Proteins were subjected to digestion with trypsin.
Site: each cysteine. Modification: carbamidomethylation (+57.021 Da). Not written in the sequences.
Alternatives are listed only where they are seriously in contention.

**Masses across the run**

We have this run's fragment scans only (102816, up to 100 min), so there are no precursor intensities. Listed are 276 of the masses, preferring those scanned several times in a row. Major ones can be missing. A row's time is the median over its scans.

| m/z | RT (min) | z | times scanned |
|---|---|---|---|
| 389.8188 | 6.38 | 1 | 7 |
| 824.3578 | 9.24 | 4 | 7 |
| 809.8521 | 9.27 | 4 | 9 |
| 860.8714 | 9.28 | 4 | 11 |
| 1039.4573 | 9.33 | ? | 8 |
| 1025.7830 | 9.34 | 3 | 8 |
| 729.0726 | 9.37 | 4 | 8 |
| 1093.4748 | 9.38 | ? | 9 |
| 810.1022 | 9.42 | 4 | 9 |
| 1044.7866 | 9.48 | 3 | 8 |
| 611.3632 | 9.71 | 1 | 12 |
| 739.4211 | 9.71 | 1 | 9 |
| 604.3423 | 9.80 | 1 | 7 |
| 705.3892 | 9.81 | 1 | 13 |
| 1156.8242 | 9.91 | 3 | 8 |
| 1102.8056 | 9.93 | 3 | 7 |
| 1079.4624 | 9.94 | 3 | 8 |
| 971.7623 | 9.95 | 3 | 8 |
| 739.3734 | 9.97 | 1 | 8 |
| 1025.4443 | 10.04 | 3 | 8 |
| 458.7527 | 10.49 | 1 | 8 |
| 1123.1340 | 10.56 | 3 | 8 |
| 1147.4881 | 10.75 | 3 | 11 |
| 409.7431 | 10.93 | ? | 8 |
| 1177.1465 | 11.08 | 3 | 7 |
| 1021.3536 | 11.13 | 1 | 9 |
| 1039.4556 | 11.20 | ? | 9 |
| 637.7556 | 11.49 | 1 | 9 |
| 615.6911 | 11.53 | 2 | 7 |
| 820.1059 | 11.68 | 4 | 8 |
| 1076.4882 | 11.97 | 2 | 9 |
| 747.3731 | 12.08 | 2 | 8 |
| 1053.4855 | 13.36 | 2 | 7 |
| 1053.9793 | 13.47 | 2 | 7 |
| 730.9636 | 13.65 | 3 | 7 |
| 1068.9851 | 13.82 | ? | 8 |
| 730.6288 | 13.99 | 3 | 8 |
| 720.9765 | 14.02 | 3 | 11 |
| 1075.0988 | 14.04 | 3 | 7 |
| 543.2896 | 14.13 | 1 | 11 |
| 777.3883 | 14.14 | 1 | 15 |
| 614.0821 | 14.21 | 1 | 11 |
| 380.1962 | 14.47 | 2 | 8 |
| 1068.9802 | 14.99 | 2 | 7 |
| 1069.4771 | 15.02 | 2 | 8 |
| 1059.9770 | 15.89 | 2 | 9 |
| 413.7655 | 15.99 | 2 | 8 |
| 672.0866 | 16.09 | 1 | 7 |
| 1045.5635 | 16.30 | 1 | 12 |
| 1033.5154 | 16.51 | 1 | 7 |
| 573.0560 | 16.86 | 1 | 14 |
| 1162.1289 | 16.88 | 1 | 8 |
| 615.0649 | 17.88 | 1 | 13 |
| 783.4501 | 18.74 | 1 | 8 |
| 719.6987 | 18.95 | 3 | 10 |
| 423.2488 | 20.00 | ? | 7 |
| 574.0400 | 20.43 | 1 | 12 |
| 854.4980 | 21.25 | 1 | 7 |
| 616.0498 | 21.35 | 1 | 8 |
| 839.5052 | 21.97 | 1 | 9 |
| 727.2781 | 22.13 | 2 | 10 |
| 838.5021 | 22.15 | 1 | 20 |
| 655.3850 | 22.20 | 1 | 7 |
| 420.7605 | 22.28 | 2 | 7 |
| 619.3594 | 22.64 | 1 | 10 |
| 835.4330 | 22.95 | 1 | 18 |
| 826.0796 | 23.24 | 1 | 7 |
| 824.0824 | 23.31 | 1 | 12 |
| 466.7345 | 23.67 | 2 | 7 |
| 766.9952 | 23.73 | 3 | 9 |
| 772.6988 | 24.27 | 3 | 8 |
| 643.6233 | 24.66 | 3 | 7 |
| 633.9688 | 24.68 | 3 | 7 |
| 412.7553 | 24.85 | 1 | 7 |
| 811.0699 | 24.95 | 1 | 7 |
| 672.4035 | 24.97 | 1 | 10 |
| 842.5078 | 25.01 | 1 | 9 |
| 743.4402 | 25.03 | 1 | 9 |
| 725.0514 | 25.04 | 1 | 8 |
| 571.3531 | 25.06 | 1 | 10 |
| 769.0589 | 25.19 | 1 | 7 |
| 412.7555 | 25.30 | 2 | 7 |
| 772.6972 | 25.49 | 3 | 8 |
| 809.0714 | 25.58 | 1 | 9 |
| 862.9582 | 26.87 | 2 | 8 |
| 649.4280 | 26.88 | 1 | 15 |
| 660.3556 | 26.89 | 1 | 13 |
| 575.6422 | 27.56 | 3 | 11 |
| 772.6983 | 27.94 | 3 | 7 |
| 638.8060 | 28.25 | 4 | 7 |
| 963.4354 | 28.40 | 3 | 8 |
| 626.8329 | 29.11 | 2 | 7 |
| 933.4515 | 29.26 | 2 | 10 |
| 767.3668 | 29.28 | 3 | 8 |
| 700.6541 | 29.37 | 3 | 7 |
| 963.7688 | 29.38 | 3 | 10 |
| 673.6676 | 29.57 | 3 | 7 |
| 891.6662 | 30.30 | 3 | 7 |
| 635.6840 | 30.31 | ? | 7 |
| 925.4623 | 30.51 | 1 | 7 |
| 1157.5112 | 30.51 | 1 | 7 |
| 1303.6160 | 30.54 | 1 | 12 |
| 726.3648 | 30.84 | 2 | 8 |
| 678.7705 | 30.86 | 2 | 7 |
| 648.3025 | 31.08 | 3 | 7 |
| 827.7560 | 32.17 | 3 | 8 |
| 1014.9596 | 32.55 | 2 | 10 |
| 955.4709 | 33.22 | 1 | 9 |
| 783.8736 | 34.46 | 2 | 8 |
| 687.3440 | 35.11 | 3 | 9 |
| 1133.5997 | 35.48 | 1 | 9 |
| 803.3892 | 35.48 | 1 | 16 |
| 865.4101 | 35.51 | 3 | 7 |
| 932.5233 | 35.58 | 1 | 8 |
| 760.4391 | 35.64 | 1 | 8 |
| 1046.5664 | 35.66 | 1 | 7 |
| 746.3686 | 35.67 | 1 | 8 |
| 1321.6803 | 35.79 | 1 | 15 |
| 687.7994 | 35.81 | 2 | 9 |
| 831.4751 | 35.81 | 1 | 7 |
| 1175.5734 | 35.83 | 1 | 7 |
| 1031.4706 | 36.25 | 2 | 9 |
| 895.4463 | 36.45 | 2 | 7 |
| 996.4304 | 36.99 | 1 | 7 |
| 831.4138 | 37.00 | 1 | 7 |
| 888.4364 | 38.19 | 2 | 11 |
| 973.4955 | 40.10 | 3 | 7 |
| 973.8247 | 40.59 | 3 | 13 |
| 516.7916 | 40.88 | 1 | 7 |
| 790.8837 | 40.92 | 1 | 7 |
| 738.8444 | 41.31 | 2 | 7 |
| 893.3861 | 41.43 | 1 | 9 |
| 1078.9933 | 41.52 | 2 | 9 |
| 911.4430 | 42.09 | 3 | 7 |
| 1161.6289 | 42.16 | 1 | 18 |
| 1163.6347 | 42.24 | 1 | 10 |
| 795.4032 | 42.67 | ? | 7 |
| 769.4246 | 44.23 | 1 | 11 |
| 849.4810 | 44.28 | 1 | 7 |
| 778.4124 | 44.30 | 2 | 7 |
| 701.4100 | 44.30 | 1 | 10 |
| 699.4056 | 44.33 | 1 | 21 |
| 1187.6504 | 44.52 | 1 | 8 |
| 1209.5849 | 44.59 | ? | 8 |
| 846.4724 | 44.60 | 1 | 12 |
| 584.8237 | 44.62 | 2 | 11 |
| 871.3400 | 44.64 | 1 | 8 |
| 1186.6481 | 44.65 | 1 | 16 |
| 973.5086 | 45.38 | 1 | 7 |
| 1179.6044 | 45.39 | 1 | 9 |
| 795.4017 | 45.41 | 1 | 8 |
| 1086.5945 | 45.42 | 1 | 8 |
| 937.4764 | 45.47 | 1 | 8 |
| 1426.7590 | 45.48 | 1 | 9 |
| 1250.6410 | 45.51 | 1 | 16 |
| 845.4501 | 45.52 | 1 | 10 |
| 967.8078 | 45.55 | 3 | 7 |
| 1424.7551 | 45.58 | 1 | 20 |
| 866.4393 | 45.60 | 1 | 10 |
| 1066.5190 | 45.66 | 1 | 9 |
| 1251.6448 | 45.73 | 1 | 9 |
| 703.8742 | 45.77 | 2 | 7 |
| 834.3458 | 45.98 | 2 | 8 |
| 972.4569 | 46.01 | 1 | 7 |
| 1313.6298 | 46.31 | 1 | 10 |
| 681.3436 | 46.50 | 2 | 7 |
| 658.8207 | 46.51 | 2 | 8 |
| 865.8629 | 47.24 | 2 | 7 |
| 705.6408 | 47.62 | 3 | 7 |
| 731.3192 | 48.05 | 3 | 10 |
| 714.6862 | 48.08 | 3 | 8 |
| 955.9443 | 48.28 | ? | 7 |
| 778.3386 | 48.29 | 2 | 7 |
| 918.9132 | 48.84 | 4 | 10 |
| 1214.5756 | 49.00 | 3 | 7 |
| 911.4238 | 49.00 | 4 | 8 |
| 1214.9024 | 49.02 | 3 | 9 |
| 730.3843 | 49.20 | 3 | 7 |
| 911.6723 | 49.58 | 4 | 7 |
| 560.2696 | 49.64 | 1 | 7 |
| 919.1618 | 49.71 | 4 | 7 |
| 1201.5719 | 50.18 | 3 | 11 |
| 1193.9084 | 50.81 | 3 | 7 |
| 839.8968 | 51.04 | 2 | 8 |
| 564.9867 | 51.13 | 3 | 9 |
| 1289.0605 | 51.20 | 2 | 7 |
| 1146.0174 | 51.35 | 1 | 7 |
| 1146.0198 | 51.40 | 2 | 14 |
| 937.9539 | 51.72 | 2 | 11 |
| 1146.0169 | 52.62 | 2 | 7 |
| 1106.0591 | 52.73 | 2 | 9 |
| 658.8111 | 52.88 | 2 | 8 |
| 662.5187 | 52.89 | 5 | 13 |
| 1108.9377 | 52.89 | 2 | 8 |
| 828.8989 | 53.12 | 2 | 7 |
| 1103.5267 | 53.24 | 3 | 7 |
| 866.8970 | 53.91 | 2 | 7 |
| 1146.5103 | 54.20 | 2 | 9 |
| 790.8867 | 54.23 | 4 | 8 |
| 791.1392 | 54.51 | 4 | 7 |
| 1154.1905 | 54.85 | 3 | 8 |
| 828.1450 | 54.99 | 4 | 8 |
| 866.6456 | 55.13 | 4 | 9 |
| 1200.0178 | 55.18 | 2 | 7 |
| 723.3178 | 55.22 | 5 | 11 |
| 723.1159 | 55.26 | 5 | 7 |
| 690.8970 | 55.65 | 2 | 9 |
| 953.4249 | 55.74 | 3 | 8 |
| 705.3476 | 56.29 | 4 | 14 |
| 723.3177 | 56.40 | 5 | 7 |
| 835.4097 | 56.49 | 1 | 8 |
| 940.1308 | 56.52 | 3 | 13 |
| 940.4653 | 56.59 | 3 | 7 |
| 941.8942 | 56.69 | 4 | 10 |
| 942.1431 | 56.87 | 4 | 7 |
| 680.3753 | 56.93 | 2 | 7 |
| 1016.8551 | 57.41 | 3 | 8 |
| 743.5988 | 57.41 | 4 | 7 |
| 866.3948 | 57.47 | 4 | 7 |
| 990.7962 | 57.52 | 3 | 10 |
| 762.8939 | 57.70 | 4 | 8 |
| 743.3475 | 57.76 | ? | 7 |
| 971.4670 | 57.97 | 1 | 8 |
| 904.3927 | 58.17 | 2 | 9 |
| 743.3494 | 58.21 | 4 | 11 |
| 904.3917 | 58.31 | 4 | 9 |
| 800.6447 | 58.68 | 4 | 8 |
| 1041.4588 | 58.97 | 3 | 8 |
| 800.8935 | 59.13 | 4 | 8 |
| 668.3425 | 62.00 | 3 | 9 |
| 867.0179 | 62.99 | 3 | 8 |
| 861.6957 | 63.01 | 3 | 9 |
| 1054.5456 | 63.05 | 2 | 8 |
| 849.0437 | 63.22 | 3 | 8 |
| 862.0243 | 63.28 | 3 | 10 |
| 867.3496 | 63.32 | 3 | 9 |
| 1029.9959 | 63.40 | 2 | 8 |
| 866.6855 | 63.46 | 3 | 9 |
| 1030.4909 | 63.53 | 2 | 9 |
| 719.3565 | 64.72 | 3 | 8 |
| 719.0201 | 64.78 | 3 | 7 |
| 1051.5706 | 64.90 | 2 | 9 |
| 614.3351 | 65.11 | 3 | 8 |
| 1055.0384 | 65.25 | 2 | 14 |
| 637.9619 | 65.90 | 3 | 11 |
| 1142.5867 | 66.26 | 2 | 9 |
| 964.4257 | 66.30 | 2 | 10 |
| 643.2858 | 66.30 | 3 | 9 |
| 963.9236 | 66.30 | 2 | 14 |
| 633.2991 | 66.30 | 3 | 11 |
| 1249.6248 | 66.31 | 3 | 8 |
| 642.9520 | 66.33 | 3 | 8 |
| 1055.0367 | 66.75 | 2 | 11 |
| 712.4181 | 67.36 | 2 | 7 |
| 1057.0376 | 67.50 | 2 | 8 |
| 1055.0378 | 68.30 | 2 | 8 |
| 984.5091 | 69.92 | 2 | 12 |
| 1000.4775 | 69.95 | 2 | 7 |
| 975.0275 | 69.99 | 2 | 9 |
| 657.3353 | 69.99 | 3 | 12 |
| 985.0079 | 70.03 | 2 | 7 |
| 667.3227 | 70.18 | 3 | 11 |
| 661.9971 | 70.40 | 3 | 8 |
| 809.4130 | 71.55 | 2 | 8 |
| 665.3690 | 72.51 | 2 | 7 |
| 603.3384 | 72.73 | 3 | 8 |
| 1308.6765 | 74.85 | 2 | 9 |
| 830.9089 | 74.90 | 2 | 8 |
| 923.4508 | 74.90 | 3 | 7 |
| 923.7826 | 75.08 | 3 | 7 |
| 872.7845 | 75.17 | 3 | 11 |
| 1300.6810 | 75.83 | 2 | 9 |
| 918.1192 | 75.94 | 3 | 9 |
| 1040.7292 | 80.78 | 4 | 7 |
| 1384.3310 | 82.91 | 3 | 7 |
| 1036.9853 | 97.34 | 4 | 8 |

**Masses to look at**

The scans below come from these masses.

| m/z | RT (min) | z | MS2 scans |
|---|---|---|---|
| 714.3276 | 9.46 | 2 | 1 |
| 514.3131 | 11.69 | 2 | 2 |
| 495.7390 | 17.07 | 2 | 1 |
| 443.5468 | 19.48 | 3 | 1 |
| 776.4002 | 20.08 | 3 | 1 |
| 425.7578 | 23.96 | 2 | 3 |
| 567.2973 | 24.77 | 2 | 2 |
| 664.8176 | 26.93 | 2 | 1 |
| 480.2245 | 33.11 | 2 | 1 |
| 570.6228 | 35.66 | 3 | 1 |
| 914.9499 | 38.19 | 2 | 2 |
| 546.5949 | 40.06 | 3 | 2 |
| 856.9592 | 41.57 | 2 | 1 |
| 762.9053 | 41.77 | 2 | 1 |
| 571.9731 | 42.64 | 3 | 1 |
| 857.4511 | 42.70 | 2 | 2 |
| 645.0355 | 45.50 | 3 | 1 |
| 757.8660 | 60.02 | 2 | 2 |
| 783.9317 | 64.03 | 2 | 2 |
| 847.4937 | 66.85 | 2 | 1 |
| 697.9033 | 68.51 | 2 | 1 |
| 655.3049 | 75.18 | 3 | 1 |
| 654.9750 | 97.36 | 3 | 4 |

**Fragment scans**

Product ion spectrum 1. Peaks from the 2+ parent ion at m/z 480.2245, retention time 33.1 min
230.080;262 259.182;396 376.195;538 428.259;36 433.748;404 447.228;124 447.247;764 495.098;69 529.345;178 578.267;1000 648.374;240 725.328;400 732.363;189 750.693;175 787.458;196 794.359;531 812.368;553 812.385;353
Interpretation: FSFMANSR
Certainty: secure
Other candidates: -
Assignments:
230.080;262(none) 259.182;396(none) 376.195;538(y3) 428.259;36(none) 433.748;404(none) 447.228;124(y4) 447.247;764(none) 495.098;69(none) 529.345;178(none) 578.267;1000(y5) 648.374;240(none) 725.328;400(y6) 732.363;189(none) 750.693;175(none) 787.458;196(none) 794.359;531(y7-18) 812.368;553(y7) 812.385;353(none)

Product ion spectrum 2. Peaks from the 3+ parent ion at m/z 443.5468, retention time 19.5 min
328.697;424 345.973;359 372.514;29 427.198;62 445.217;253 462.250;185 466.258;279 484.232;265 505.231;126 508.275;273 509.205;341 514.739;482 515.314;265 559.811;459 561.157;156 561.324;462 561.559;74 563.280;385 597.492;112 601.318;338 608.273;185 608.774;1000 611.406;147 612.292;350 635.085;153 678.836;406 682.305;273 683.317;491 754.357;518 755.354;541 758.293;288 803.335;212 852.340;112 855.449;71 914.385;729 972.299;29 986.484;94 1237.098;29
Interpretation: LGMICAAQGDHR
Certainty: secure
Other candidates: -
Assignments:
328.697;424(none) 345.973;359(none) 372.514;29(none) 427.198;62(y3) 445.217;253(none) 462.250;185(none) 466.258;279(none) 484.232;265(y4) 505.231;126(y9-18^2) 508.275;273(none) 509.205;341(none) 514.739;482(none) 515.314;265(none) 559.811;459(none) 561.157;156(none) 561.324;462(none) 561.559;74(none) 563.280;385(none) 597.492;112(none) 601.318;338(none) 608.273;185(y11^2) 608.774;1000(none) 611.406;147(none) 612.292;350(y5) 635.085;153(none) 678.836;406(none) 682.305;273(none) 683.317;491(y6) 754.357;518(y7) 755.354;541(none) 758.293;288(none) 803.335;212(none) 852.340;112(none) 855.449;71(none) 914.385;729(y8) 972.299;29(none) 986.484;94(none) 1237.098;29(none)

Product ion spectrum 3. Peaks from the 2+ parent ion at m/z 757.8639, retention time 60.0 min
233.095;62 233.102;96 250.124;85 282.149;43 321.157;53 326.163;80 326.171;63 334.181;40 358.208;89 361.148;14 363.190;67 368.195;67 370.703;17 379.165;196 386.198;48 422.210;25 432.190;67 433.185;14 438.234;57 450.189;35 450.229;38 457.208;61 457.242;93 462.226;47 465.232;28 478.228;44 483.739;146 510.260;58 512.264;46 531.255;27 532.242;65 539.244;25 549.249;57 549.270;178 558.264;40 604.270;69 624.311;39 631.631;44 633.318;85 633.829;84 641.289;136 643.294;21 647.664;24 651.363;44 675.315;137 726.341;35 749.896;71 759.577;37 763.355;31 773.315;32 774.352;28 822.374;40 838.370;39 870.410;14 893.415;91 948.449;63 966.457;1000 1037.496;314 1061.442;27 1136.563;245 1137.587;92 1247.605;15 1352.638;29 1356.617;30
Interpretation: YSQVAPLDMFSEK
Certainty: secure
Other candidates: -
Assignments:
233.095;62(b2-18) 233.102;96(none) 250.124;85(none) 282.149;43(none) 321.157;53(none) 326.163;80(none) 326.171;63(int. PLD) 334.181;40(none) 358.208;89(none) 361.148;14(b3-18) 363.190;67(y3) 368.195;67(none) 370.703;17(none) 379.165;196(b3) 386.198;48(none) 422.210;25(none) 432.190;67(none) 433.185;14(none) 438.234;57(none) 450.189;35(none) 450.229;38(none) 457.208;61(none) 457.242;93(none) 462.226;47(none) 465.232;28(none) 478.228;44(b4) 483.739;146(y8^2) 510.260;58(y4) 512.264;46(none) 531.255;27(b5-18) 532.242;65(b5-17) 539.244;25(none) 549.249;57(none) 549.270;178(b5) 558.264;40(none) 604.270;69(none) 624.311;39(y11-17^2) 631.631;44(none) 633.318;85(none) 633.829;84(none) 641.289;136(y5) 643.294;21(none) 647.664;24(none) 651.363;44(none) 675.315;137(none) 726.341;35(none) 749.896;71(none) 759.577;37(none) 763.355;31(none) 773.315;32(none) 774.352;28(none) 822.374;40(none) 838.370;39(none) 870.410;14(none) 893.415;91(none) 948.449;63(y8-18) 966.457;1000(y8) 1037.496;314(y9) 1061.442;27(none) 1136.563;245(y10) 1137.587;92(none) 1247.605;15(y11-17) 1352.638;29(none) 1356.617;30(none)

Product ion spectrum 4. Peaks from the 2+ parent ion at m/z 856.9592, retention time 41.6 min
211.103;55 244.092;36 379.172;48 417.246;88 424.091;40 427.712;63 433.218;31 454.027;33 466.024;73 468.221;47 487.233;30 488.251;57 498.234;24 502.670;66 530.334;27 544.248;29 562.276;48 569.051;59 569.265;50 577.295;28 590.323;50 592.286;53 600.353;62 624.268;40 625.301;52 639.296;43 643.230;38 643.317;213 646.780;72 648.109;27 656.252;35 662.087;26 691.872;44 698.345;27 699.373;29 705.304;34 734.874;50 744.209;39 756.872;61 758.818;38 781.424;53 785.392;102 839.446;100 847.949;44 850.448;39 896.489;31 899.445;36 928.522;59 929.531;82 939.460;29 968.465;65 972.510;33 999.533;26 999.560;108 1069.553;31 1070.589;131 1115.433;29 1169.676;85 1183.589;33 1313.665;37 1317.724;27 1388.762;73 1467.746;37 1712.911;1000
Interpretation: HSTAFVAANANVLGNVK
Certainty: secure
Other candidates: -
Assignments:
211.103;55(none) 244.092;36(none) 379.172;48(b4-18) 417.246;88(y4) 424.091;40(none) 427.712;63(none) 433.218;31(none) 454.027;33(none) 466.024;73(none) 468.221;47(none) 487.233;30(none) 488.251;57(none) 498.234;24(none) 502.670;66(none) 530.334;27(y5) 544.248;29(b5) 562.276;48(none) 569.051;59(none) 569.265;50(none) 577.295;28(none) 590.323;50(none) 592.286;53(b12^2) 600.353;62(none) 624.268;40(none) 625.301;52(b6-18) 639.296;43(none) 643.230;38(none) 643.317;213(b6) 646.780;72(none) 648.109;27(none) 656.252;35(none) 662.087;26(none) 691.872;44(none) 698.345;27(none) 699.373;29(none) 705.304;34(none) 734.874;50(none) 744.209;39(none) 756.872;61(none) 758.818;38(none) 781.424;53(none) 785.392;102(b8) 839.446;100(none) 847.949;44(prec-18^2) 850.448;39(none) 896.489;31(none) 899.445;36(b9) 928.522;59(y9) 929.531;82(none) 939.460;29(none) 968.465;65(none) 972.510;33(none) 999.533;26(none) 999.560;108(y10) 1069.553;31(none) 1070.589;131(y11) 1115.433;29(none) 1169.676;85(y12) 1183.589;33(b12) 1313.665;37(none) 1317.724;27(none) 1388.762;73(none) 1467.746;37(b15) 1712.911;1000(prec)

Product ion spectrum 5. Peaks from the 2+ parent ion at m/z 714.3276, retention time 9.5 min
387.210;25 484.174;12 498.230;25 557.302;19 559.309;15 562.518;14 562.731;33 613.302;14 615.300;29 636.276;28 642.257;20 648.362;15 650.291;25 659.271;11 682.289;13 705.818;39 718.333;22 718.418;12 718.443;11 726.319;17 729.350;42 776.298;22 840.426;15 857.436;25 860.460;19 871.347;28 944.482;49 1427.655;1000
Interpretation: SDGSHSKGDGIPDR
Certainty: probable
Other candidates: -
Assignments:
387.210;25(none) 484.174;12(b5) 498.230;25(none) 557.302;19(y5) 559.309;15(none) 562.518;14(none) 562.731;33(none) 613.302;14(y12^2) 615.300;29(none) 636.276;28(none) 642.257;20(none) 648.362;15(none) 650.291;25(none) 659.271;11(none) 682.289;13(b7-17) 705.818;39(prec-17^2) 718.333;22(none) 718.418;12(none) 718.443;11(none) 726.319;17(none) 729.350;42(y7) 776.298;22(none) 840.426;15(y8-17) 857.436;25(y8) 860.460;19(none) 871.347;28(b9) 944.482;49(y9) 1427.655;1000(none)

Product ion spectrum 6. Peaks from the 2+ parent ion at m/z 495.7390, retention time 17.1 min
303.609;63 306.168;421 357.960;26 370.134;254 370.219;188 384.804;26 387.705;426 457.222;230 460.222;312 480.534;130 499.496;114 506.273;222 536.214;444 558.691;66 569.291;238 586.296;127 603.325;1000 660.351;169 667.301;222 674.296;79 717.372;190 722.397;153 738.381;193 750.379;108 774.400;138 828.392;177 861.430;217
Interpretation: ESGGGPSLMR
Certainty: secure
Other candidates: -
Assignments:
303.609;63(none) 306.168;421(none) 357.960;26(none) 370.134;254(b5-18) 370.219;188(none) 384.804;26(none) 387.705;426(y8^2) 457.222;230(none) 460.222;312(none) 480.534;130(none) 499.496;114(none) 506.273;222(y4) 536.214;444(none) 558.691;66(none) 569.291;238(none) 586.296;127(y5-17) 603.325;1000(y5) 660.351;169(y6) 667.301;222(b8-18) 674.296;79(none) 717.372;190(y7) 722.397;153(none) 738.381;193(none) 750.379;108(none) 774.400;138(y8) 828.392;177(none) 861.430;217(y9)

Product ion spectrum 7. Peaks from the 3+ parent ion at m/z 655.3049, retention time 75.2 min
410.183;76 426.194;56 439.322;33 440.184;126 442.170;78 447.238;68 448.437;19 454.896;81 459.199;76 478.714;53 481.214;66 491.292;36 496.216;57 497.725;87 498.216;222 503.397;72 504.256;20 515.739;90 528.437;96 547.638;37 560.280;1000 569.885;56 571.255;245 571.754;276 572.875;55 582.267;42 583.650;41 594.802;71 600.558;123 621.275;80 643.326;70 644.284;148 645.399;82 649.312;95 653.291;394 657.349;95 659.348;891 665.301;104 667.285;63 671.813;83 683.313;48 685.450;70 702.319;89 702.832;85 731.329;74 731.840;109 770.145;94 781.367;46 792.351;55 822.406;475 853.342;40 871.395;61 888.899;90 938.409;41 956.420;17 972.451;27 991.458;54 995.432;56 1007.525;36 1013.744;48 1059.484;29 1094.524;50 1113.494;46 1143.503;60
Interpretation: NAHSATTWSGQYVGGAEAR isolated at M+1
Certainty: probable
Other candidates: -
Assignments:
410.183;76(b4) 426.194;56(b8-18^2) 439.322;33(none) 440.184;126(none) 442.170;78(none) 447.238;68(none) 448.437;19(none) 454.896;81(none) 459.199;76(int. WSGQ) 478.714;53(b9^2) 481.214;66(b5) 491.292;36(none) 496.216;57(none) 497.725;87(none) 498.216;222(b10-18^2) 503.397;72(none) 504.256;20(y10^2) 515.739;90(none) 528.437;96(none) 547.638;37(none) 560.280;1000(y6) 569.885;56(none) 571.255;245(b11^2) 571.754;276(b11^2 13C) 572.875;55(none) 582.267;42(b6) 583.650;41(none) 594.802;71(none) 600.558;123(none) 621.275;80(none) 643.326;70(none) 644.284;148(b12-17^2) 645.399;82(none) 649.312;95(none) 653.291;394(none) 657.349;95(none) 659.348;891(y7) 665.301;104(b7-18) 667.285;63(none) 671.813;83(none) 683.313;48(b7) 685.450;70(none) 702.319;89(b13^2) 702.832;85(none) 731.329;74(none) 731.840;109(none) 770.145;94(none) 781.367;46(none) 792.351;55(none) 822.406;475(y8) 853.342;40(none) 871.395;61(none) 888.899;90(none) 938.409;41(b9-18) 956.420;17(b9) 972.451;27(none) 991.458;54(none) 995.432;56(b10-18) 1007.525;36(none) 1013.744;48(none) 1059.484;29(none) 1094.524;50(y11) 1113.494;46(none) 1143.503;60(none)

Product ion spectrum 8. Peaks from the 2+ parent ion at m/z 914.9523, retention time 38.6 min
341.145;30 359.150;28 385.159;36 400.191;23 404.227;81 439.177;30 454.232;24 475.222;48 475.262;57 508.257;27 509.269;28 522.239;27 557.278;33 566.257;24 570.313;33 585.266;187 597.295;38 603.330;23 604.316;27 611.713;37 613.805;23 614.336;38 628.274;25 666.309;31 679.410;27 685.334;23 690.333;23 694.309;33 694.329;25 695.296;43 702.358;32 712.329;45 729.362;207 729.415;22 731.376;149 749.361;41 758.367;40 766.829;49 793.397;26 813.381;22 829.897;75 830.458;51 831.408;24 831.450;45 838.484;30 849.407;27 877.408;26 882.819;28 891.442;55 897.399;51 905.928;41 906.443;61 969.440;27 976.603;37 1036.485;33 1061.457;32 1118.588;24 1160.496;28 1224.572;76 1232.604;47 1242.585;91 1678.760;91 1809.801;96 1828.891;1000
Interpretation: LGSGGPGADTWVQQAAASR
Certainty: secure
Other candidates: -
Assignments:
341.145;30(int. PGAD) 359.150;28(none) 385.159;36(none) 400.191;23(none) 404.227;81(y4) 439.177;30(none) 454.232;24(none) 475.222;48(none) 475.262;57(y5) 508.257;27(b7-18) 509.269;28(none) 522.239;27(none) 557.278;33(none) 566.257;24(none) 570.313;33(none) 585.266;187(none) 597.295;38(b8) 603.330;23(y6) 604.316;27(none) 611.713;37(none) 613.805;23(none) 614.336;38(none) 628.274;25(int. PGADTW) 666.309;31(none) 679.410;27(none) 685.334;23(none) 690.333;23(none) 694.309;33(b9-18) 694.329;25(none) 695.296;43(none) 702.358;32(none) 712.329;45(b9) 729.362;207(y14^2) 729.415;22(none) 731.376;149(y7) 749.361;41(y15-17^2) 758.367;40(none) 766.829;49(none) 793.397;26(none) 813.381;22(b10) 829.897;75(y17^2) 830.458;51(y8) 831.408;24(none) 831.450;45(none) 838.484;30(none) 849.407;27(y18-18^2) 877.408;26(none) 882.819;28(none) 891.442;55(none) 897.399;51(none) 905.928;41(prec-18^2) 906.443;61(prec-17^2) 969.440;27(none) 976.603;37(none) 1036.485;33(none) 1061.457;32(none) 1118.588;24(none) 1160.496;28(none) 1224.572;76(none) 1232.604;47(y11) 1242.585;91(none) 1678.760;91(none) 1809.801;96(none) 1828.891;1000(prec)

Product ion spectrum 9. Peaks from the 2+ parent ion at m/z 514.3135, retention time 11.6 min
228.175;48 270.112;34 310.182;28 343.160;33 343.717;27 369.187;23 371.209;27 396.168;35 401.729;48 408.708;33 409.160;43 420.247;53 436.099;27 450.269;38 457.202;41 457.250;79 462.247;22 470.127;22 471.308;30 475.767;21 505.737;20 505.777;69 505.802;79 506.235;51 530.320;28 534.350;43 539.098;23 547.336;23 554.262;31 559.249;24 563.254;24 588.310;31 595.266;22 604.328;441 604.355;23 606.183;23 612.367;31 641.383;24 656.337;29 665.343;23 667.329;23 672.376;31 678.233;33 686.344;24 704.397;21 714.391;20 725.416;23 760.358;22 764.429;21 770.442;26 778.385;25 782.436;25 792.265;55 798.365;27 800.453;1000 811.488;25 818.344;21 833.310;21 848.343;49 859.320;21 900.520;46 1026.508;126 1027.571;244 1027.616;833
Interpretation: KVPVPSTTAK
Certainty: probable
Other candidates: -
Assignments:
228.175;48(b2) 270.112;34(none) 310.182;28(none) 343.160;33(none) 343.717;27(none) 369.187;23(none) 371.209;27(none) 396.168;35(none) 401.729;48(none) 408.708;33(none) 409.160;43(none) 420.247;53(y4) 436.099;27(none) 450.269;38(y9^2) 457.202;41(none) 457.250;79(none) 462.247;22(none) 470.127;22(none) 471.308;30(none) 475.767;21(none) 505.737;20(none) 505.777;69(none) 505.802;79(prec-17^2) 506.235;51(none) 530.320;28(none) 534.350;43(none) 539.098;23(none) 547.336;23(none) 554.262;31(none) 559.249;24(none) 563.254;24(none) 588.310;31(none) 595.266;22(none) 604.328;441(y6) 604.355;23(none) 606.183;23(none) 612.367;31(none) 641.383;24(none) 656.337;29(none) 665.343;23(none) 667.329;23(none) 672.376;31(none) 678.233;33(none) 686.344;24(none) 704.397;21(none) 714.391;20(none) 725.416;23(none) 760.358;22(none) 764.429;21(none) 770.442;26(none) 778.385;25(none) 782.436;25(y8-18) 792.265;55(none) 798.365;27(none) 800.453;1000(y8) 811.488;25(none) 818.344;21(none) 833.310;21(none) 848.343;49(none) 859.320;21(none) 900.520;46(none) 1026.508;126(none) 1027.571;244(none) 1027.616;833(prec)

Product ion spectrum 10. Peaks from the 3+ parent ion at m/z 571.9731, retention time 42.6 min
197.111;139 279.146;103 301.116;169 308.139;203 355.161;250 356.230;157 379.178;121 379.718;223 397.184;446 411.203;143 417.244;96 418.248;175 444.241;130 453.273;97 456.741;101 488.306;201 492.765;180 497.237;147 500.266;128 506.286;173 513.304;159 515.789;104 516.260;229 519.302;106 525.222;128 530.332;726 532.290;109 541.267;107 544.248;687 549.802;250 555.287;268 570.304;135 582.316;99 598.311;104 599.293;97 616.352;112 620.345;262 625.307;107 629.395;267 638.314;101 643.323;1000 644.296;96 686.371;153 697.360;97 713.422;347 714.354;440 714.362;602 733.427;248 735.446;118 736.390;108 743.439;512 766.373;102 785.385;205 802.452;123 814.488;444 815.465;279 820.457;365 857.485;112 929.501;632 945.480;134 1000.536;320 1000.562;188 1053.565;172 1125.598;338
Compared with scan 4, this peptide measures about 0.99 Da heavier. Shared peaks include scan 4's b5, b6, b8, y4 and y5. Moved by the same mass: that scan's y9 to 929.501, y10 to 1000.536.
Interpretation: HSTAFVAAN[+0.9840]ANVLGNVK
Certainty: probable
Other candidates: -
Assignments:
197.111;139(none) 279.146;103(none) 301.116;169(none) 308.139;203(b3-18) 355.161;250(none) 356.230;157(none) 379.178;121(none) 379.718;223(none) 397.184;446(b4) 411.203;143(none) 417.244;96(y4) 418.248;175(none) 444.241;130(none) 453.273;97(none) 456.741;101(y9-17^2) 488.306;201(none) 492.765;180(none) 497.237;147(none) 500.266;128(none) 506.286;173(none) 513.304;159(y5-17) 515.789;104(none) 516.260;229(none) 519.302;106(none) 525.222;128(none) 530.332;726(y5) 532.290;109(none) 541.267;107(none) 544.248;687(b5) 549.802;250(none) 555.287;268(none) 570.304;135(none) 582.316;99(none) 598.311;104(none) 599.293;97(none) 616.352;112(none) 620.345;262(none) 625.307;107(b6-18) 629.395;267(y6) 638.314;101(none) 643.323;1000(b6) 644.296;96(none) 686.371;153(y14-17^2) 697.360;97(none) 713.422;347(none) 714.354;440(b7) 714.362;602(none) 733.427;248(none) 735.446;118(none) 736.390;108(y15-18^2) 743.439;512(y7) 766.373;102(none) 785.385;205(b8) 802.452;123(none) 814.488;444(none) 815.465;279(none) 820.457;365(none) 857.485;112(none) 929.501;632(y9) 945.480;134(none) 1000.536;320(y10) 1000.562;188(none) 1053.565;172(none) 1125.598;338(none)

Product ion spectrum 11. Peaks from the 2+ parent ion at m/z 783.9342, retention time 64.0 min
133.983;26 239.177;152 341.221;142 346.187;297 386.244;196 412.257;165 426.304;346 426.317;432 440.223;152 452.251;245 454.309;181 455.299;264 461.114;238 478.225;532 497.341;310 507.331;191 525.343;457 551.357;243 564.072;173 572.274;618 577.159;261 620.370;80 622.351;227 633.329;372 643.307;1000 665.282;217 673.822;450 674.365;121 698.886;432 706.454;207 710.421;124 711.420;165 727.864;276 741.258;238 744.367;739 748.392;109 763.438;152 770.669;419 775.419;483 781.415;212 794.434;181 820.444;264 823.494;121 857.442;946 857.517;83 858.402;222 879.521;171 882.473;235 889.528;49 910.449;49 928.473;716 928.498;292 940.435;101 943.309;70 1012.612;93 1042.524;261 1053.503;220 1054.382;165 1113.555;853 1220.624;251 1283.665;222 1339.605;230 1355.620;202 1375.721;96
Interpretation: GLIGLANALTAPEGNR
Certainty: secure
Other candidates: -
Assignments:
133.983;26(none) 239.177;152(none) 341.221;142(b4) 346.187;297(y3) 386.244;196(none) 412.257;165(none) 426.304;346(a5) 426.317;432(none) 440.223;152(none) 452.251;245(none) 454.309;181(b5) 455.299;264(none) 461.114;238(none) 478.225;532(none) 497.341;310(a6) 507.331;191(b6-18) 525.343;457(b6) 551.357;243(none) 564.072;173(none) 572.274;618(y5) 577.159;261(none) 620.370;80(none) 622.351;227(b7-17) 633.329;372(y13-18^2) 643.307;1000(y6) 665.282;217(none) 673.822;450(none) 674.365;121(none) 698.886;432(y14^2) 706.454;207(none) 710.421;124(b8) 711.420;165(none) 727.864;276(none) 741.258;238(none) 744.367;739(y7) 748.392;109(none) 763.438;152(none) 770.669;419(none) 775.419;483(prec-17^2) 781.415;212(none) 794.434;181(none) 820.444;264(none) 823.494;121(b9) 857.442;946(y8) 857.517;83(none) 858.402;222(none) 879.521;171(none) 882.473;235(none) 889.528;49(none) 910.449;49(none) 928.473;716(y9) 928.498;292(none) 940.435;101(none) 943.309;70(none) 1012.612;93(none) 1042.524;261(y10) 1053.503;220(none) 1054.382;165(none) 1113.555;853(y11) 1220.624;251(none) 1283.665;222(y13) 1339.605;230(none) 1355.620;202(none) 1375.721;96(b15-17)

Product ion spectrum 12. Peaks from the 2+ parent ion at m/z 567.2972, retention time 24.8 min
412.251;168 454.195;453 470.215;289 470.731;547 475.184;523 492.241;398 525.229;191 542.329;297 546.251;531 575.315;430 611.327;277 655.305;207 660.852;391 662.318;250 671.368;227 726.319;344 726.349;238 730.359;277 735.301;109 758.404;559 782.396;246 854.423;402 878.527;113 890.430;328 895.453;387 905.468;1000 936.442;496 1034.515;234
Interpretation: VEFSEGVAAPK
Certainty: secure
Other candidates: -
Assignments:
412.251;168(none) 454.195;453(none) 470.215;289(none) 470.731;547(none) 475.184;523(none) 492.241;398(none) 525.229;191(none) 542.329;297(y6) 546.251;531(none) 575.315;430(none) 611.327;277(none) 655.305;207(none) 660.852;391(none) 662.318;250(none) 671.368;227(y7) 726.319;344(none) 726.349;238(none) 730.359;277(none) 735.301;109(none) 758.404;559(y8) 782.396;246(none) 854.423;402(none) 878.527;113(none) 890.430;328(b9) 895.453;387(none) 905.468;1000(y9) 936.442;496(none) 1034.515;234(y10)

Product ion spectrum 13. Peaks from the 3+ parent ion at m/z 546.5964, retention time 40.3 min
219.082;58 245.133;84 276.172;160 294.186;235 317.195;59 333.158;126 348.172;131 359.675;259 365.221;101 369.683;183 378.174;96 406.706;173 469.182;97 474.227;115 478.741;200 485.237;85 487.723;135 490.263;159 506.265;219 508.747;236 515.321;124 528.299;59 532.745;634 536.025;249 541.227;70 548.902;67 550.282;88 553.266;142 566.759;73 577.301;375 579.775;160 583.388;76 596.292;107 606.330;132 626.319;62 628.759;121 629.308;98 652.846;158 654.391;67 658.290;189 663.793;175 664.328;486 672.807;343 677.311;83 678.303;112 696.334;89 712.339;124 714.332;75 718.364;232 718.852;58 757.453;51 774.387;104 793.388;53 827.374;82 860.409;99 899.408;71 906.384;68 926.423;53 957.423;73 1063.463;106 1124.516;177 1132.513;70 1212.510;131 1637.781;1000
Interpretation: N[+0.9840]SMLKHDFSAPDFK
Certainty: probable
Other candidates: -
Assignments:
219.082;58(none) 245.133;84(none) 276.172;160(y2-18) 294.186;235(y2) 317.195;59(none) 333.158;126(none) 348.172;131(none) 359.675;259(none) 365.221;101(none) 369.683;183(none) 378.174;96(none) 406.706;173(none) 469.182;97(none) 474.227;115(none) 478.741;200(none) 485.237;85(none) 487.723;135(b8^2) 490.263;159(none) 506.265;219(y4) 508.747;236(none) 515.321;124(none) 528.299;59(none) 532.745;634(none) 536.025;249(none) 541.227;70(none) 548.902;67(none) 550.282;88(none) 553.266;142(none) 566.759;73(b10^2) 577.301;375(y5) 579.775;160(none) 583.388;76(none) 596.292;107(y10^2) 606.330;132(none) 626.319;62(none) 628.759;121(none) 629.308;98(none) 652.846;158(y11^2) 654.391;67(none) 658.290;189(none) 663.793;175(b12-18^2) 664.328;486(y6) 672.807;343(b12^2) 677.311;83(none) 678.303;112(none) 696.334;89(none) 712.339;124(b6) 714.332;75(none) 718.364;232(y12^2) 718.852;58(none) 757.453;51(none) 774.387;104(none) 793.388;53(y7-18) 827.374;82(b7) 860.409;99(none) 899.408;71(none) 906.384;68(none) 926.423;53(y8) 957.423;73(b8-17) 1063.463;106(none) 1124.516;177(none) 1132.513;70(b10) 1212.510;131(none) 1637.781;1000(none)

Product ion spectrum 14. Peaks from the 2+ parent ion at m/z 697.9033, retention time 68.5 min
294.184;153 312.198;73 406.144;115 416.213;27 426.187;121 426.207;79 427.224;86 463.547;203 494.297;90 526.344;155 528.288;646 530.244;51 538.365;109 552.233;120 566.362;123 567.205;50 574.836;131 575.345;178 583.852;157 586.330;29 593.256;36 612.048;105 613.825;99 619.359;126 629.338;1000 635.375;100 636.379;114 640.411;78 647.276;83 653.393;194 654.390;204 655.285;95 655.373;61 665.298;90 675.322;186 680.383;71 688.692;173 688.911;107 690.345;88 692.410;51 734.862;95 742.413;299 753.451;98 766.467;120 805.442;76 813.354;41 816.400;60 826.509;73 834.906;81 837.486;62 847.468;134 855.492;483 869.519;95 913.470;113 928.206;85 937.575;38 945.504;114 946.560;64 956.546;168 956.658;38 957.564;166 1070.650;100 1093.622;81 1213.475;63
Interpretation: LDPLTLLTPQQR
Certainty: secure
Other candidates: -
Assignments:
294.184;153(none) 312.198;73(none) 406.144;115(none) 416.213;27(none) 426.187;121(none) 426.207;79(none) 427.224;86(none) 463.547;203(none) 494.297;90(none) 526.344;155(none) 528.288;646(y4) 530.244;51(none) 538.365;109(none) 552.233;120(none) 566.362;123(none) 567.205;50(none) 574.836;131(y10-18^2) 575.345;178(y10-17^2) 583.852;157(y10^2) 586.330;29(none) 593.256;36(none) 612.048;105(none) 613.825;99(none) 619.359;126(none) 629.338;1000(y5) 635.375;100(b6-18) 636.379;114(none) 640.411;78(none) 647.276;83(none) 653.393;194(b6) 654.390;204(none) 655.285;95(none) 655.373;61(none) 665.298;90(none) 675.322;186(none) 680.383;71(none) 688.692;173(none) 688.911;107(prec-18^2) 690.345;88(none) 692.410;51(none) 734.862;95(none) 742.413;299(y6) 753.451;98(none) 766.467;120(b7) 805.442;76(none) 813.354;41(none) 816.400;60(none) 826.509;73(none) 834.906;81(none) 837.486;62(y7-18) 847.468;134(none) 855.492;483(y7) 869.519;95(none) 913.470;113(none) 928.206;85(none) 937.575;38(none) 945.504;114(none) 946.560;64(b9-18) 956.546;168(y8) 956.658;38(none) 957.564;166(none) 1070.650;100(none) 1093.622;81(none) 1213.475;63(none)

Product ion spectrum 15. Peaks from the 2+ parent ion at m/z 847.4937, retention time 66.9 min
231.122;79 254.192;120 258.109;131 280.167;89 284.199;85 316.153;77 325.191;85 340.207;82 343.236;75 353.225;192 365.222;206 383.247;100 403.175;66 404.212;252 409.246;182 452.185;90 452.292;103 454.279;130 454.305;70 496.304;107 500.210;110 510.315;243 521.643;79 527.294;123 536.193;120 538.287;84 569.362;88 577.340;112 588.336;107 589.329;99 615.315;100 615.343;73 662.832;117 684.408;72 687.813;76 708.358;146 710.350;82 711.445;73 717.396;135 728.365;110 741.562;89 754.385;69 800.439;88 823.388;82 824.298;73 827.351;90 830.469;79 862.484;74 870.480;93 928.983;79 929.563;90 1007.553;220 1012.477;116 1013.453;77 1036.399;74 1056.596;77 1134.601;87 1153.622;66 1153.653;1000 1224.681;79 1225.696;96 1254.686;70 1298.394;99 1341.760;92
Interpretation: AVLSVAPQVIQAIQEK
Certainty: probable
Other candidates: -
Assignments:
231.122;79(none) 254.192;120(none) 258.109;131(none) 280.167;89(none) 284.199;85(b3) 316.153;77(none) 325.191;85(none) 340.207;82(none) 343.236;75(none) 353.225;192(b4-18) 365.222;206(none) 383.247;100(none) 403.175;66(none) 404.212;252(y3) 409.246;182(none) 452.185;90(none) 452.292;103(b5-18) 454.279;130(none) 454.305;70(none) 496.304;107(none) 500.210;110(none) 510.315;243(none) 521.643;79(none) 527.294;123(none) 536.193;120(none) 538.287;84(none) 569.362;88(none) 577.340;112(y10^2) 588.336;107(y5) 589.329;99(none) 615.315;100(none) 615.343;73(none) 662.832;117(none) 684.408;72(none) 687.813;76(none) 708.358;146(none) 710.350;82(none) 711.445;73(none) 717.396;135(none) 728.365;110(none) 741.562;89(none) 754.385;69(none) 800.439;88(none) 823.388;82(none) 824.298;73(none) 827.351;90(none) 830.469;79(none) 862.484;74(none) 870.480;93(none) 928.983;79(none) 929.563;90(none) 1007.553;220(none) 1012.477;116(none) 1013.453;77(none) 1036.399;74(none) 1056.596;77(y9) 1134.601;87(none) 1153.622;66(none) 1153.653;1000(y10) 1224.681;79(y11) 1225.696;96(none) 1254.686;70(none) 1298.394;99(none) 1341.760;92(none)

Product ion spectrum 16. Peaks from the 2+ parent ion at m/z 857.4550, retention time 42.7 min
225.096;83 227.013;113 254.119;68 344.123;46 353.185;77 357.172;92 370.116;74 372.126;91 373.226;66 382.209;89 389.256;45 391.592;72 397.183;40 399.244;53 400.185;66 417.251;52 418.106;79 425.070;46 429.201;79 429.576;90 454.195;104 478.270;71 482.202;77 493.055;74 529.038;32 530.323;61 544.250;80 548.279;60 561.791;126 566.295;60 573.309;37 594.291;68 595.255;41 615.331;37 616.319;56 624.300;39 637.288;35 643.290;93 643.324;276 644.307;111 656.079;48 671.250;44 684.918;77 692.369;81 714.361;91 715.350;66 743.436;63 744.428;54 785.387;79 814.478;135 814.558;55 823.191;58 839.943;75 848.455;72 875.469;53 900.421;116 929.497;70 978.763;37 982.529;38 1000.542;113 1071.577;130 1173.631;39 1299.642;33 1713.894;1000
Same neutral mass as scan 10, in a different charge state and at about the same time. Shared peaks include that scan's b6, b7, b8, y4, y5, y7, y9 and y10.
Interpretation: HSTAFVAAN[+0.9840]ANVLGNVK
Certainty: secure
Other candidates: -
Assignments:
225.096;83(b2) 227.013;113(none) 254.119;68(none) 344.123;46(none) 353.185;77(none) 357.172;92(none) 370.116;74(none) 372.126;91(none) 373.226;66(none) 382.209;89(none) 389.256;45(none) 391.592;72(none) 397.183;40(b4) 399.244;53(none) 400.185;66(int. N[+0.9840]ANV) 417.251;52(y4) 418.106;79(none) 425.070;46(none) 429.201;79(none) 429.576;90(none) 454.195;104(none) 478.270;71(none) 482.202;77(none) 493.055;74(none) 529.038;32(none) 530.323;61(y5) 544.250;80(b5) 548.279;60(none) 561.791;126(none) 566.295;60(none) 573.309;37(none) 594.291;68(none) 595.255;41(none) 615.331;37(none) 616.319;56(none) 624.300;39(none) 637.288;35(none) 643.290;93(none) 643.324;276(b6) 644.307;111(none) 656.079;48(none) 671.250;44(none) 684.918;77(none) 692.369;81(none) 714.361;91(b7) 715.350;66(none) 743.436;63(y7) 744.428;54(none) 785.387;79(b8) 814.478;135(y8) 814.558;55(none) 823.191;58(none) 839.943;75(none) 848.455;72(prec-18^2) 875.469;53(none) 900.421;116(b9) 929.497;70(y9) 978.763;37(none) 982.529;38(none) 1000.542;113(y10) 1071.577;130(y11) 1173.631;39(none) 1299.642;33(none) 1713.894;1000(prec)

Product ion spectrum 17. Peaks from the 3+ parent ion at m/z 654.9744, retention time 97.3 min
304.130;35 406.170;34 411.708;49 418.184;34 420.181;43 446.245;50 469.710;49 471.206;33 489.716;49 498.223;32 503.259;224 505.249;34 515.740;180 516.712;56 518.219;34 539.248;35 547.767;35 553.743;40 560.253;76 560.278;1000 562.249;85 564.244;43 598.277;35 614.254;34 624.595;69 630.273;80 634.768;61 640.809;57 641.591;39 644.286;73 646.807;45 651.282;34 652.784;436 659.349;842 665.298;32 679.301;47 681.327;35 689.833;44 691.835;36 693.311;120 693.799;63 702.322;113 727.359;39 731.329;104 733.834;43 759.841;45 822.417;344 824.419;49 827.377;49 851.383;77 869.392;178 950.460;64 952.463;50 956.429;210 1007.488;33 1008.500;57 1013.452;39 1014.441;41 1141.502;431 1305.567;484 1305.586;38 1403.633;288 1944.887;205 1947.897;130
Interpretation: NAHSATTWSGQYVGGAEAR
Certainty: probable
Other candidates: -
Assignments:
304.130;35(none) 406.170;34(none) 411.708;49(y8^2) 418.184;34(none) 420.181;43(none) 446.245;50(none) 469.710;49(b9-18^2) 471.206;33(none) 489.716;49(none) 498.223;32(b10-18^2) 503.259;224(y5) 505.249;34(none) 515.740;180(none) 516.712;56(none) 518.219;34(none) 539.248;35(y11-17^2) 547.767;35(y11^2) 553.743;40(none) 560.253;76(none) 560.278;1000(y6) 562.249;85(b11-18^2) 564.244;43(b6-18) 598.277;35(none) 614.254;34(none) 624.595;69(none) 630.273;80(none) 634.768;61(none) 640.809;57(y12^2) 641.591;39(none) 644.286;73(none) 646.807;45(none) 651.282;34(none) 652.784;436(b12^2) 659.349;842(y7) 665.298;32(b7-18) 679.301;47(none) 681.327;35(none) 689.833;44(none) 691.835;36(none) 693.311;120(b13-18^2) 693.799;63(b13-17^2) 702.322;113(b13^2) 727.359;39(none) 731.329;104(none) 733.834;43(none) 759.841;45(none) 822.417;344(y8) 824.419;49(none) 827.377;49(none) 851.383;77(b8-18) 869.392;178(b8) 950.460;64(y9) 952.463;50(none) 956.429;210(b9) 1007.488;33(y10) 1008.500;57(none) 1013.452;39(b10) 1014.441;41(none) 1141.502;431(b11) 1305.567;484(none) 1305.586;38(none) 1403.633;288(b13) 1944.887;205(none) 1947.897;130(none)

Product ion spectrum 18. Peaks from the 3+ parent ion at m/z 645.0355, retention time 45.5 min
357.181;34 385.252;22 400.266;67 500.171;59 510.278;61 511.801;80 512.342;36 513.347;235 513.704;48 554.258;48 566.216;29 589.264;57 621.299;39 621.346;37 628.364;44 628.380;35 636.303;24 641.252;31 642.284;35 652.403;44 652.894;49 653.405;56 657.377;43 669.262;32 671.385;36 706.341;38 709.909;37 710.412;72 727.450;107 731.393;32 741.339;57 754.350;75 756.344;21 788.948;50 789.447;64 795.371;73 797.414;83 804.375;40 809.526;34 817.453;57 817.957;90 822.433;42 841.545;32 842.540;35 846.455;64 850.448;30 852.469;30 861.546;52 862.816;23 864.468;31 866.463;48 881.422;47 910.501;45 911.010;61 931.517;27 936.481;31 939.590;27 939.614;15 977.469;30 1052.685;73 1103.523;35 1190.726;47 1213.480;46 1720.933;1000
Interpretation: LVSGGTDNHIVLVDLRPK
Certainty: probable
Other candidates: LVSGGTDNHLVLVDLRPK (outside chance)
I/L variants: identical fragment masses.
Assignments (first sequence):
357.181;34(none) 385.252;22(none) 400.266;67(y3) 500.171;59(none) 510.278;61(none) 511.801;80(none) 512.342;36(none) 513.347;235(y4) 513.704;48(none) 554.258;48(none) 566.216;29(none) 589.264;57(none) 621.299;39(none) 621.346;37(none) 628.364;44(none) 628.380;35(y5) 636.303;24(none) 641.252;31(none) 642.284;35(none) 652.403;44(y11^2) 652.894;49(none) 653.405;56(none) 657.377;43(none) 669.262;32(none) 671.385;36(none) 706.341;38(none) 709.909;37(y12^2) 710.412;72(y6-17) 727.450;107(y6) 731.393;32(none) 741.339;57(none) 754.350;75(none) 756.344;21(none) 788.948;50(y14^2) 789.447;64(y14^2 13C) 795.371;73(none) 797.414;83(none) 804.375;40(none) 809.526;34(none) 817.453;57(y15^2) 817.957;90(y15^2 13C) 822.433;42(none) 841.545;32(none) 842.540;35(none) 846.455;64(none) 850.448;30(none) 852.469;30(y16-17^2) 861.546;52(none) 862.816;23(none) 864.468;31(none) 866.463;48(none) 881.422;47(b9) 910.501;45(y17^2) 911.010;61(y17^2 13C) 931.517;27(none) 936.481;31(none) 939.590;27(y8) 939.614;15(none) 977.469;30(b10-17) 1052.685;73(y9) 1103.523;35(none) 1190.726;47(none) 1213.480;46(none) 1720.933;1000(y16)

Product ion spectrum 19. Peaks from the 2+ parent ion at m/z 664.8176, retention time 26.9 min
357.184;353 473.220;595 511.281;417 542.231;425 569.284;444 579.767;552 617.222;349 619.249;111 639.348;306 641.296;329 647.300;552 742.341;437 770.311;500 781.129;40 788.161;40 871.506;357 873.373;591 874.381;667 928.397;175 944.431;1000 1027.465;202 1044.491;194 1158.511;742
Interpretation: GLDVAMTVHDDR
Certainty: secure
Other candidates: -
Assignments:
357.184;353(none) 473.220;595(none) 511.281;417(none) 542.231;425(y4) 569.284;444(b6-18) 579.767;552(y10^2) 617.222;349(none) 619.249;111(none) 639.348;306(none) 641.296;329(y5) 647.300;552(none) 742.341;437(y6) 770.311;500(none) 781.129;40(none) 788.161;40(none) 871.506;357(none) 873.373;591(y7) 874.381;667(none) 928.397;175(none) 944.431;1000(y8) 1027.465;202(none) 1044.491;194(none) 1158.511;742(y10)

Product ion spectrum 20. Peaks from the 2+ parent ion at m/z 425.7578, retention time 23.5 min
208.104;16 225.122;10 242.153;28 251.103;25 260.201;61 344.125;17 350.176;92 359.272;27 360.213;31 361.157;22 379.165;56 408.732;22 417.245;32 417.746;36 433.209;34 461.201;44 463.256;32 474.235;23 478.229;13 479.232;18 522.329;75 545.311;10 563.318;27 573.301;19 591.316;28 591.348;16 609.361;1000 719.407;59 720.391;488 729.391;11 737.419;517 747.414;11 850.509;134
Interpretation: LQSYVLK
Certainty: secure
Other candidates: -
Assignments:
208.104;16(none) 225.122;10(b2-17) 242.153;28(b2) 251.103;25(int. SY) 260.201;61(y2) 344.125;17(none) 350.176;92(none) 359.272;27(y3) 360.213;31(y6-18^2) 361.157;22(none) 379.165;56(int. QSY) 408.732;22(none) 417.245;32(prec-17^2) 417.746;36(none) 433.209;34(none) 461.201;44(none) 463.256;32(int. SYVL) 474.235;23(b4-18) 478.229;13(int. QSYV) 479.232;18(none) 522.329;75(y4) 545.311;10(none) 563.318;27(a5) 573.301;19(b5-18) 591.316;28(b5) 591.348;16(y5-18) 609.361;1000(y5) 719.407;59(y6-18) 720.391;488(y6-17) 729.391;11(none) 737.419;517(y6) 747.414;11(none) 850.509;134(prec)

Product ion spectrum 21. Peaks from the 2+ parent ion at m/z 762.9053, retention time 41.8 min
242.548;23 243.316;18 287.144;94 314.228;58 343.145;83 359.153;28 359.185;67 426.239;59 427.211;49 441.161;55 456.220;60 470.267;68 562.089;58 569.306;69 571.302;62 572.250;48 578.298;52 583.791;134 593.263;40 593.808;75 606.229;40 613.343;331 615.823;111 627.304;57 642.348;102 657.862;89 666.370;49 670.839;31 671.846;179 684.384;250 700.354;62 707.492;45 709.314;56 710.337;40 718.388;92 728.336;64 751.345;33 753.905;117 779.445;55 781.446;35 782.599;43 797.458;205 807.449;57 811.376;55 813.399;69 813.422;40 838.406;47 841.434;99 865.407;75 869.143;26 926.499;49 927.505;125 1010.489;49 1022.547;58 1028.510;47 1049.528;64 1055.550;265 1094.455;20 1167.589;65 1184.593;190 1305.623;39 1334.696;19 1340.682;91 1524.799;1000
Interpretation: ALGVEEELAHTSIR
Certainty: secure
Other candidates: -
Assignments:
242.548;23(none) 243.316;18(none) 287.144;94(none) 314.228;58(none) 343.145;83(none) 359.153;28(none) 359.185;67(none) 426.239;59(none) 427.211;49(none) 441.161;55(none) 456.220;60(none) 470.267;68(b5) 562.089;58(none) 569.306;69(none) 571.302;62(none) 572.250;48(none) 578.298;52(none) 583.791;134(y10-18^2) 593.263;40(none) 593.808;75(none) 606.229;40(none) 613.343;331(y5) 615.823;111(none) 627.304;57(none) 642.348;102(none) 657.862;89(none) 666.370;49(y6-18) 670.839;31(y12^2) 671.846;179(none) 684.384;250(y6) 700.354;62(a7) 707.492;45(none) 709.314;56(none) 710.337;40(b7-18) 718.388;92(y13-18^2) 728.336;64(b7) 751.345;33(none) 753.905;117(prec-18^2) 779.445;55(y7-18) 781.446;35(none) 782.599;43(none) 797.458;205(y7) 807.449;57(none) 811.376;55(none) 813.399;69(none) 813.422;40(none) 838.406;47(none) 841.434;99(b8) 865.407;75(none) 869.143;26(none) 926.499;49(y8) 927.505;125(none) 1010.489;49(none) 1022.547;58(none) 1028.510;47(none) 1049.528;64(b10) 1055.550;265(y9) 1094.455;20(none) 1167.589;65(none) 1184.593;190(y10) 1305.623;39(none) 1334.696;19(none) 1340.682;91(y12) 1524.799;1000(prec)

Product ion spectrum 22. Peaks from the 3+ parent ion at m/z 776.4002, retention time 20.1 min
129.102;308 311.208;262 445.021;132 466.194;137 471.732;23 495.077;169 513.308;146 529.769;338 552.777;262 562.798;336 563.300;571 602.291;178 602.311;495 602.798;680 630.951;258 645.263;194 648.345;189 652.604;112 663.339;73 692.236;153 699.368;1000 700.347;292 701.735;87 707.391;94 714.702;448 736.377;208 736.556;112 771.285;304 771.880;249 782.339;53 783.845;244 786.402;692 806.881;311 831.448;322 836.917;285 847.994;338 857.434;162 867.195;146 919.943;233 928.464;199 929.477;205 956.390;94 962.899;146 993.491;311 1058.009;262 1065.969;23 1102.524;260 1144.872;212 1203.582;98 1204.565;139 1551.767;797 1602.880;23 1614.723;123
Interpretation: VLEEQGHQPNAPVAASPPSPSSK
Certainty: probable
Other candidates: -
Assignments:
129.102;308(y1-18) 311.208;262(none) 445.021;132(none) 466.194;137(none) 471.732;23(none) 495.077;169(none) 513.308;146(none) 529.769;338(none) 552.777;262(none) 562.798;336(y12^2) 563.300;571(none) 602.291;178(b11^2) 602.311;495(y6) 602.798;680(none) 630.951;258(none) 645.263;194(none) 648.345;189(none) 652.604;112(none) 663.339;73(none) 692.236;153(none) 699.368;1000(y7) 700.347;292(b13^2) 701.735;87(none) 707.391;94(none) 714.702;448(none) 736.377;208(none) 736.556;112(none) 771.285;304(none) 771.880;249(none) 782.339;53(none) 783.845;244(none) 786.402;692(y8) 806.881;311(none) 831.448;322(none) 836.917;285(none) 847.994;338(none) 857.434;162(y9) 867.195;146(none) 919.943;233(y19-18^2) 928.464;199(y10) 929.477;205(none) 956.390;94(none) 962.899;146(none) 993.491;311(y20^2) 1058.009;262(y21^2) 1065.969;23(none) 1102.524;260(none) 1144.872;212(none) 1203.582;98(b11) 1204.565;139(none) 1551.767;797(none) 1602.880;23(none) 1614.723;123(none)

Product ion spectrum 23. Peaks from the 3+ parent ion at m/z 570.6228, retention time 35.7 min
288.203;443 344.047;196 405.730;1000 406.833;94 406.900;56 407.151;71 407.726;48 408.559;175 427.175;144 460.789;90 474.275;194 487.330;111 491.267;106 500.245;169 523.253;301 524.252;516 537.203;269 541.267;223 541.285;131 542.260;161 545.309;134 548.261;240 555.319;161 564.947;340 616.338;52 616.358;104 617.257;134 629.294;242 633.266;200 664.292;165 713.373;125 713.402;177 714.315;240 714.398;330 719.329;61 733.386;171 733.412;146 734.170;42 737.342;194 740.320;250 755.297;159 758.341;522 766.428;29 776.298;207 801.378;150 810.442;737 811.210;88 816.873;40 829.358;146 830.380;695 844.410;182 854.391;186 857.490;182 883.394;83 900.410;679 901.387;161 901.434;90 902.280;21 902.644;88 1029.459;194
Interpretation: YPAPAEEAAPPAAADLR
Certainty: secure
Other candidates: -
Assignments:
288.203;443(y2) 344.047;196(none) 405.730;1000(y8^2) 406.833;94(none) 406.900;56(none) 407.151;71(none) 407.726;48(none) 408.559;175(none) 427.175;144(none) 460.789;90(none) 474.275;194(y4) 487.330;111(none) 491.267;106(none) 500.245;169(b5) 523.253;301(int. PPAAAD) 524.252;516(none) 537.203;269(none) 541.267;223(none) 541.285;131(y11^2) 542.260;161(none) 545.309;134(y5) 548.261;240(none) 555.319;161(none) 564.947;340(prec-17^3) 616.338;52(y6) 616.358;104(none) 617.257;134(none) 629.294;242(b6) 633.266;200(none) 664.292;165(none) 713.373;125(none) 713.402;177(y7) 714.315;240(none) 714.398;330(none) 719.329;61(none) 733.386;171(none) 733.412;146(none) 734.170;42(none) 737.342;194(none) 740.320;250(b7-18) 755.297;159(none) 758.341;522(b7) 766.428;29(none) 776.298;207(none) 801.378;150(a8) 810.442;737(y8) 811.210;88(none) 816.873;40(none) 829.358;146(b8) 830.380;695(none) 844.410;182(none) 854.391;186(none) 857.490;182(none) 883.394;83(none) 900.410;679(b9) 901.387;161(none) 901.434;90(none) 902.280;21(none) 902.644;88(none) 1029.459;194(none)

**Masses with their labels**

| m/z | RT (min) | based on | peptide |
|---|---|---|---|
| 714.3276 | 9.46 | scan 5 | SDGSHSKGDGIPDR |
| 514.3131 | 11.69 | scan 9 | KVPVPSTTAK |
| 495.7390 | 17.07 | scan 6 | ESGGGPSLMR |
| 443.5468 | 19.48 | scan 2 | LGMICAAQGDHR |
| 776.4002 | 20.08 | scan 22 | VLEEQGHQPNAPVAASPPSPSSK |
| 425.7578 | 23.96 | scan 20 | LQSYVLK |
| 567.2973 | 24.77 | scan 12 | VEFSEGVAAPK |
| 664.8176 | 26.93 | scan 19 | GLDVAMTVHDDR |
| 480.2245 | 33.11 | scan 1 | FSFMANSR |
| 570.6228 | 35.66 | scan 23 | YPAPAEEAAPPAAADLR |
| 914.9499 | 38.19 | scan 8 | LGSGGPGADTWVQQAAASR |
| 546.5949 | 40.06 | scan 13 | N[+0.9840]SMLKHDFSAPDFK |
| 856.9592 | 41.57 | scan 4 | HSTAFVAANANVLGNVK |
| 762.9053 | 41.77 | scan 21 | ALGVEEELAHTSIR |
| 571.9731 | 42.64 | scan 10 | HSTAFVAAN[+0.9840]ANVLGNVK |
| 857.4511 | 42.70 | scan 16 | HSTAFVAAN[+0.9840]ANVLGNVK |
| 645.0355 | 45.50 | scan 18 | LVSGGTDNHIVLVDLRPK |
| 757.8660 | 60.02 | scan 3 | YSQVAPLDMFSEK |
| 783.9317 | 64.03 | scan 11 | GLIGLANALTAPEGNR |
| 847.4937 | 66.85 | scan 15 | AVLSVAPQVIQAIQEK |
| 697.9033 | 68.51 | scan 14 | LDPLTLLTPQQR |
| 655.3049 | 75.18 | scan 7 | NAHSATTWSGQYVGGAEAR isolated at M+1 |
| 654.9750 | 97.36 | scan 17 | NAHSATTWSGQYVGGAEAR |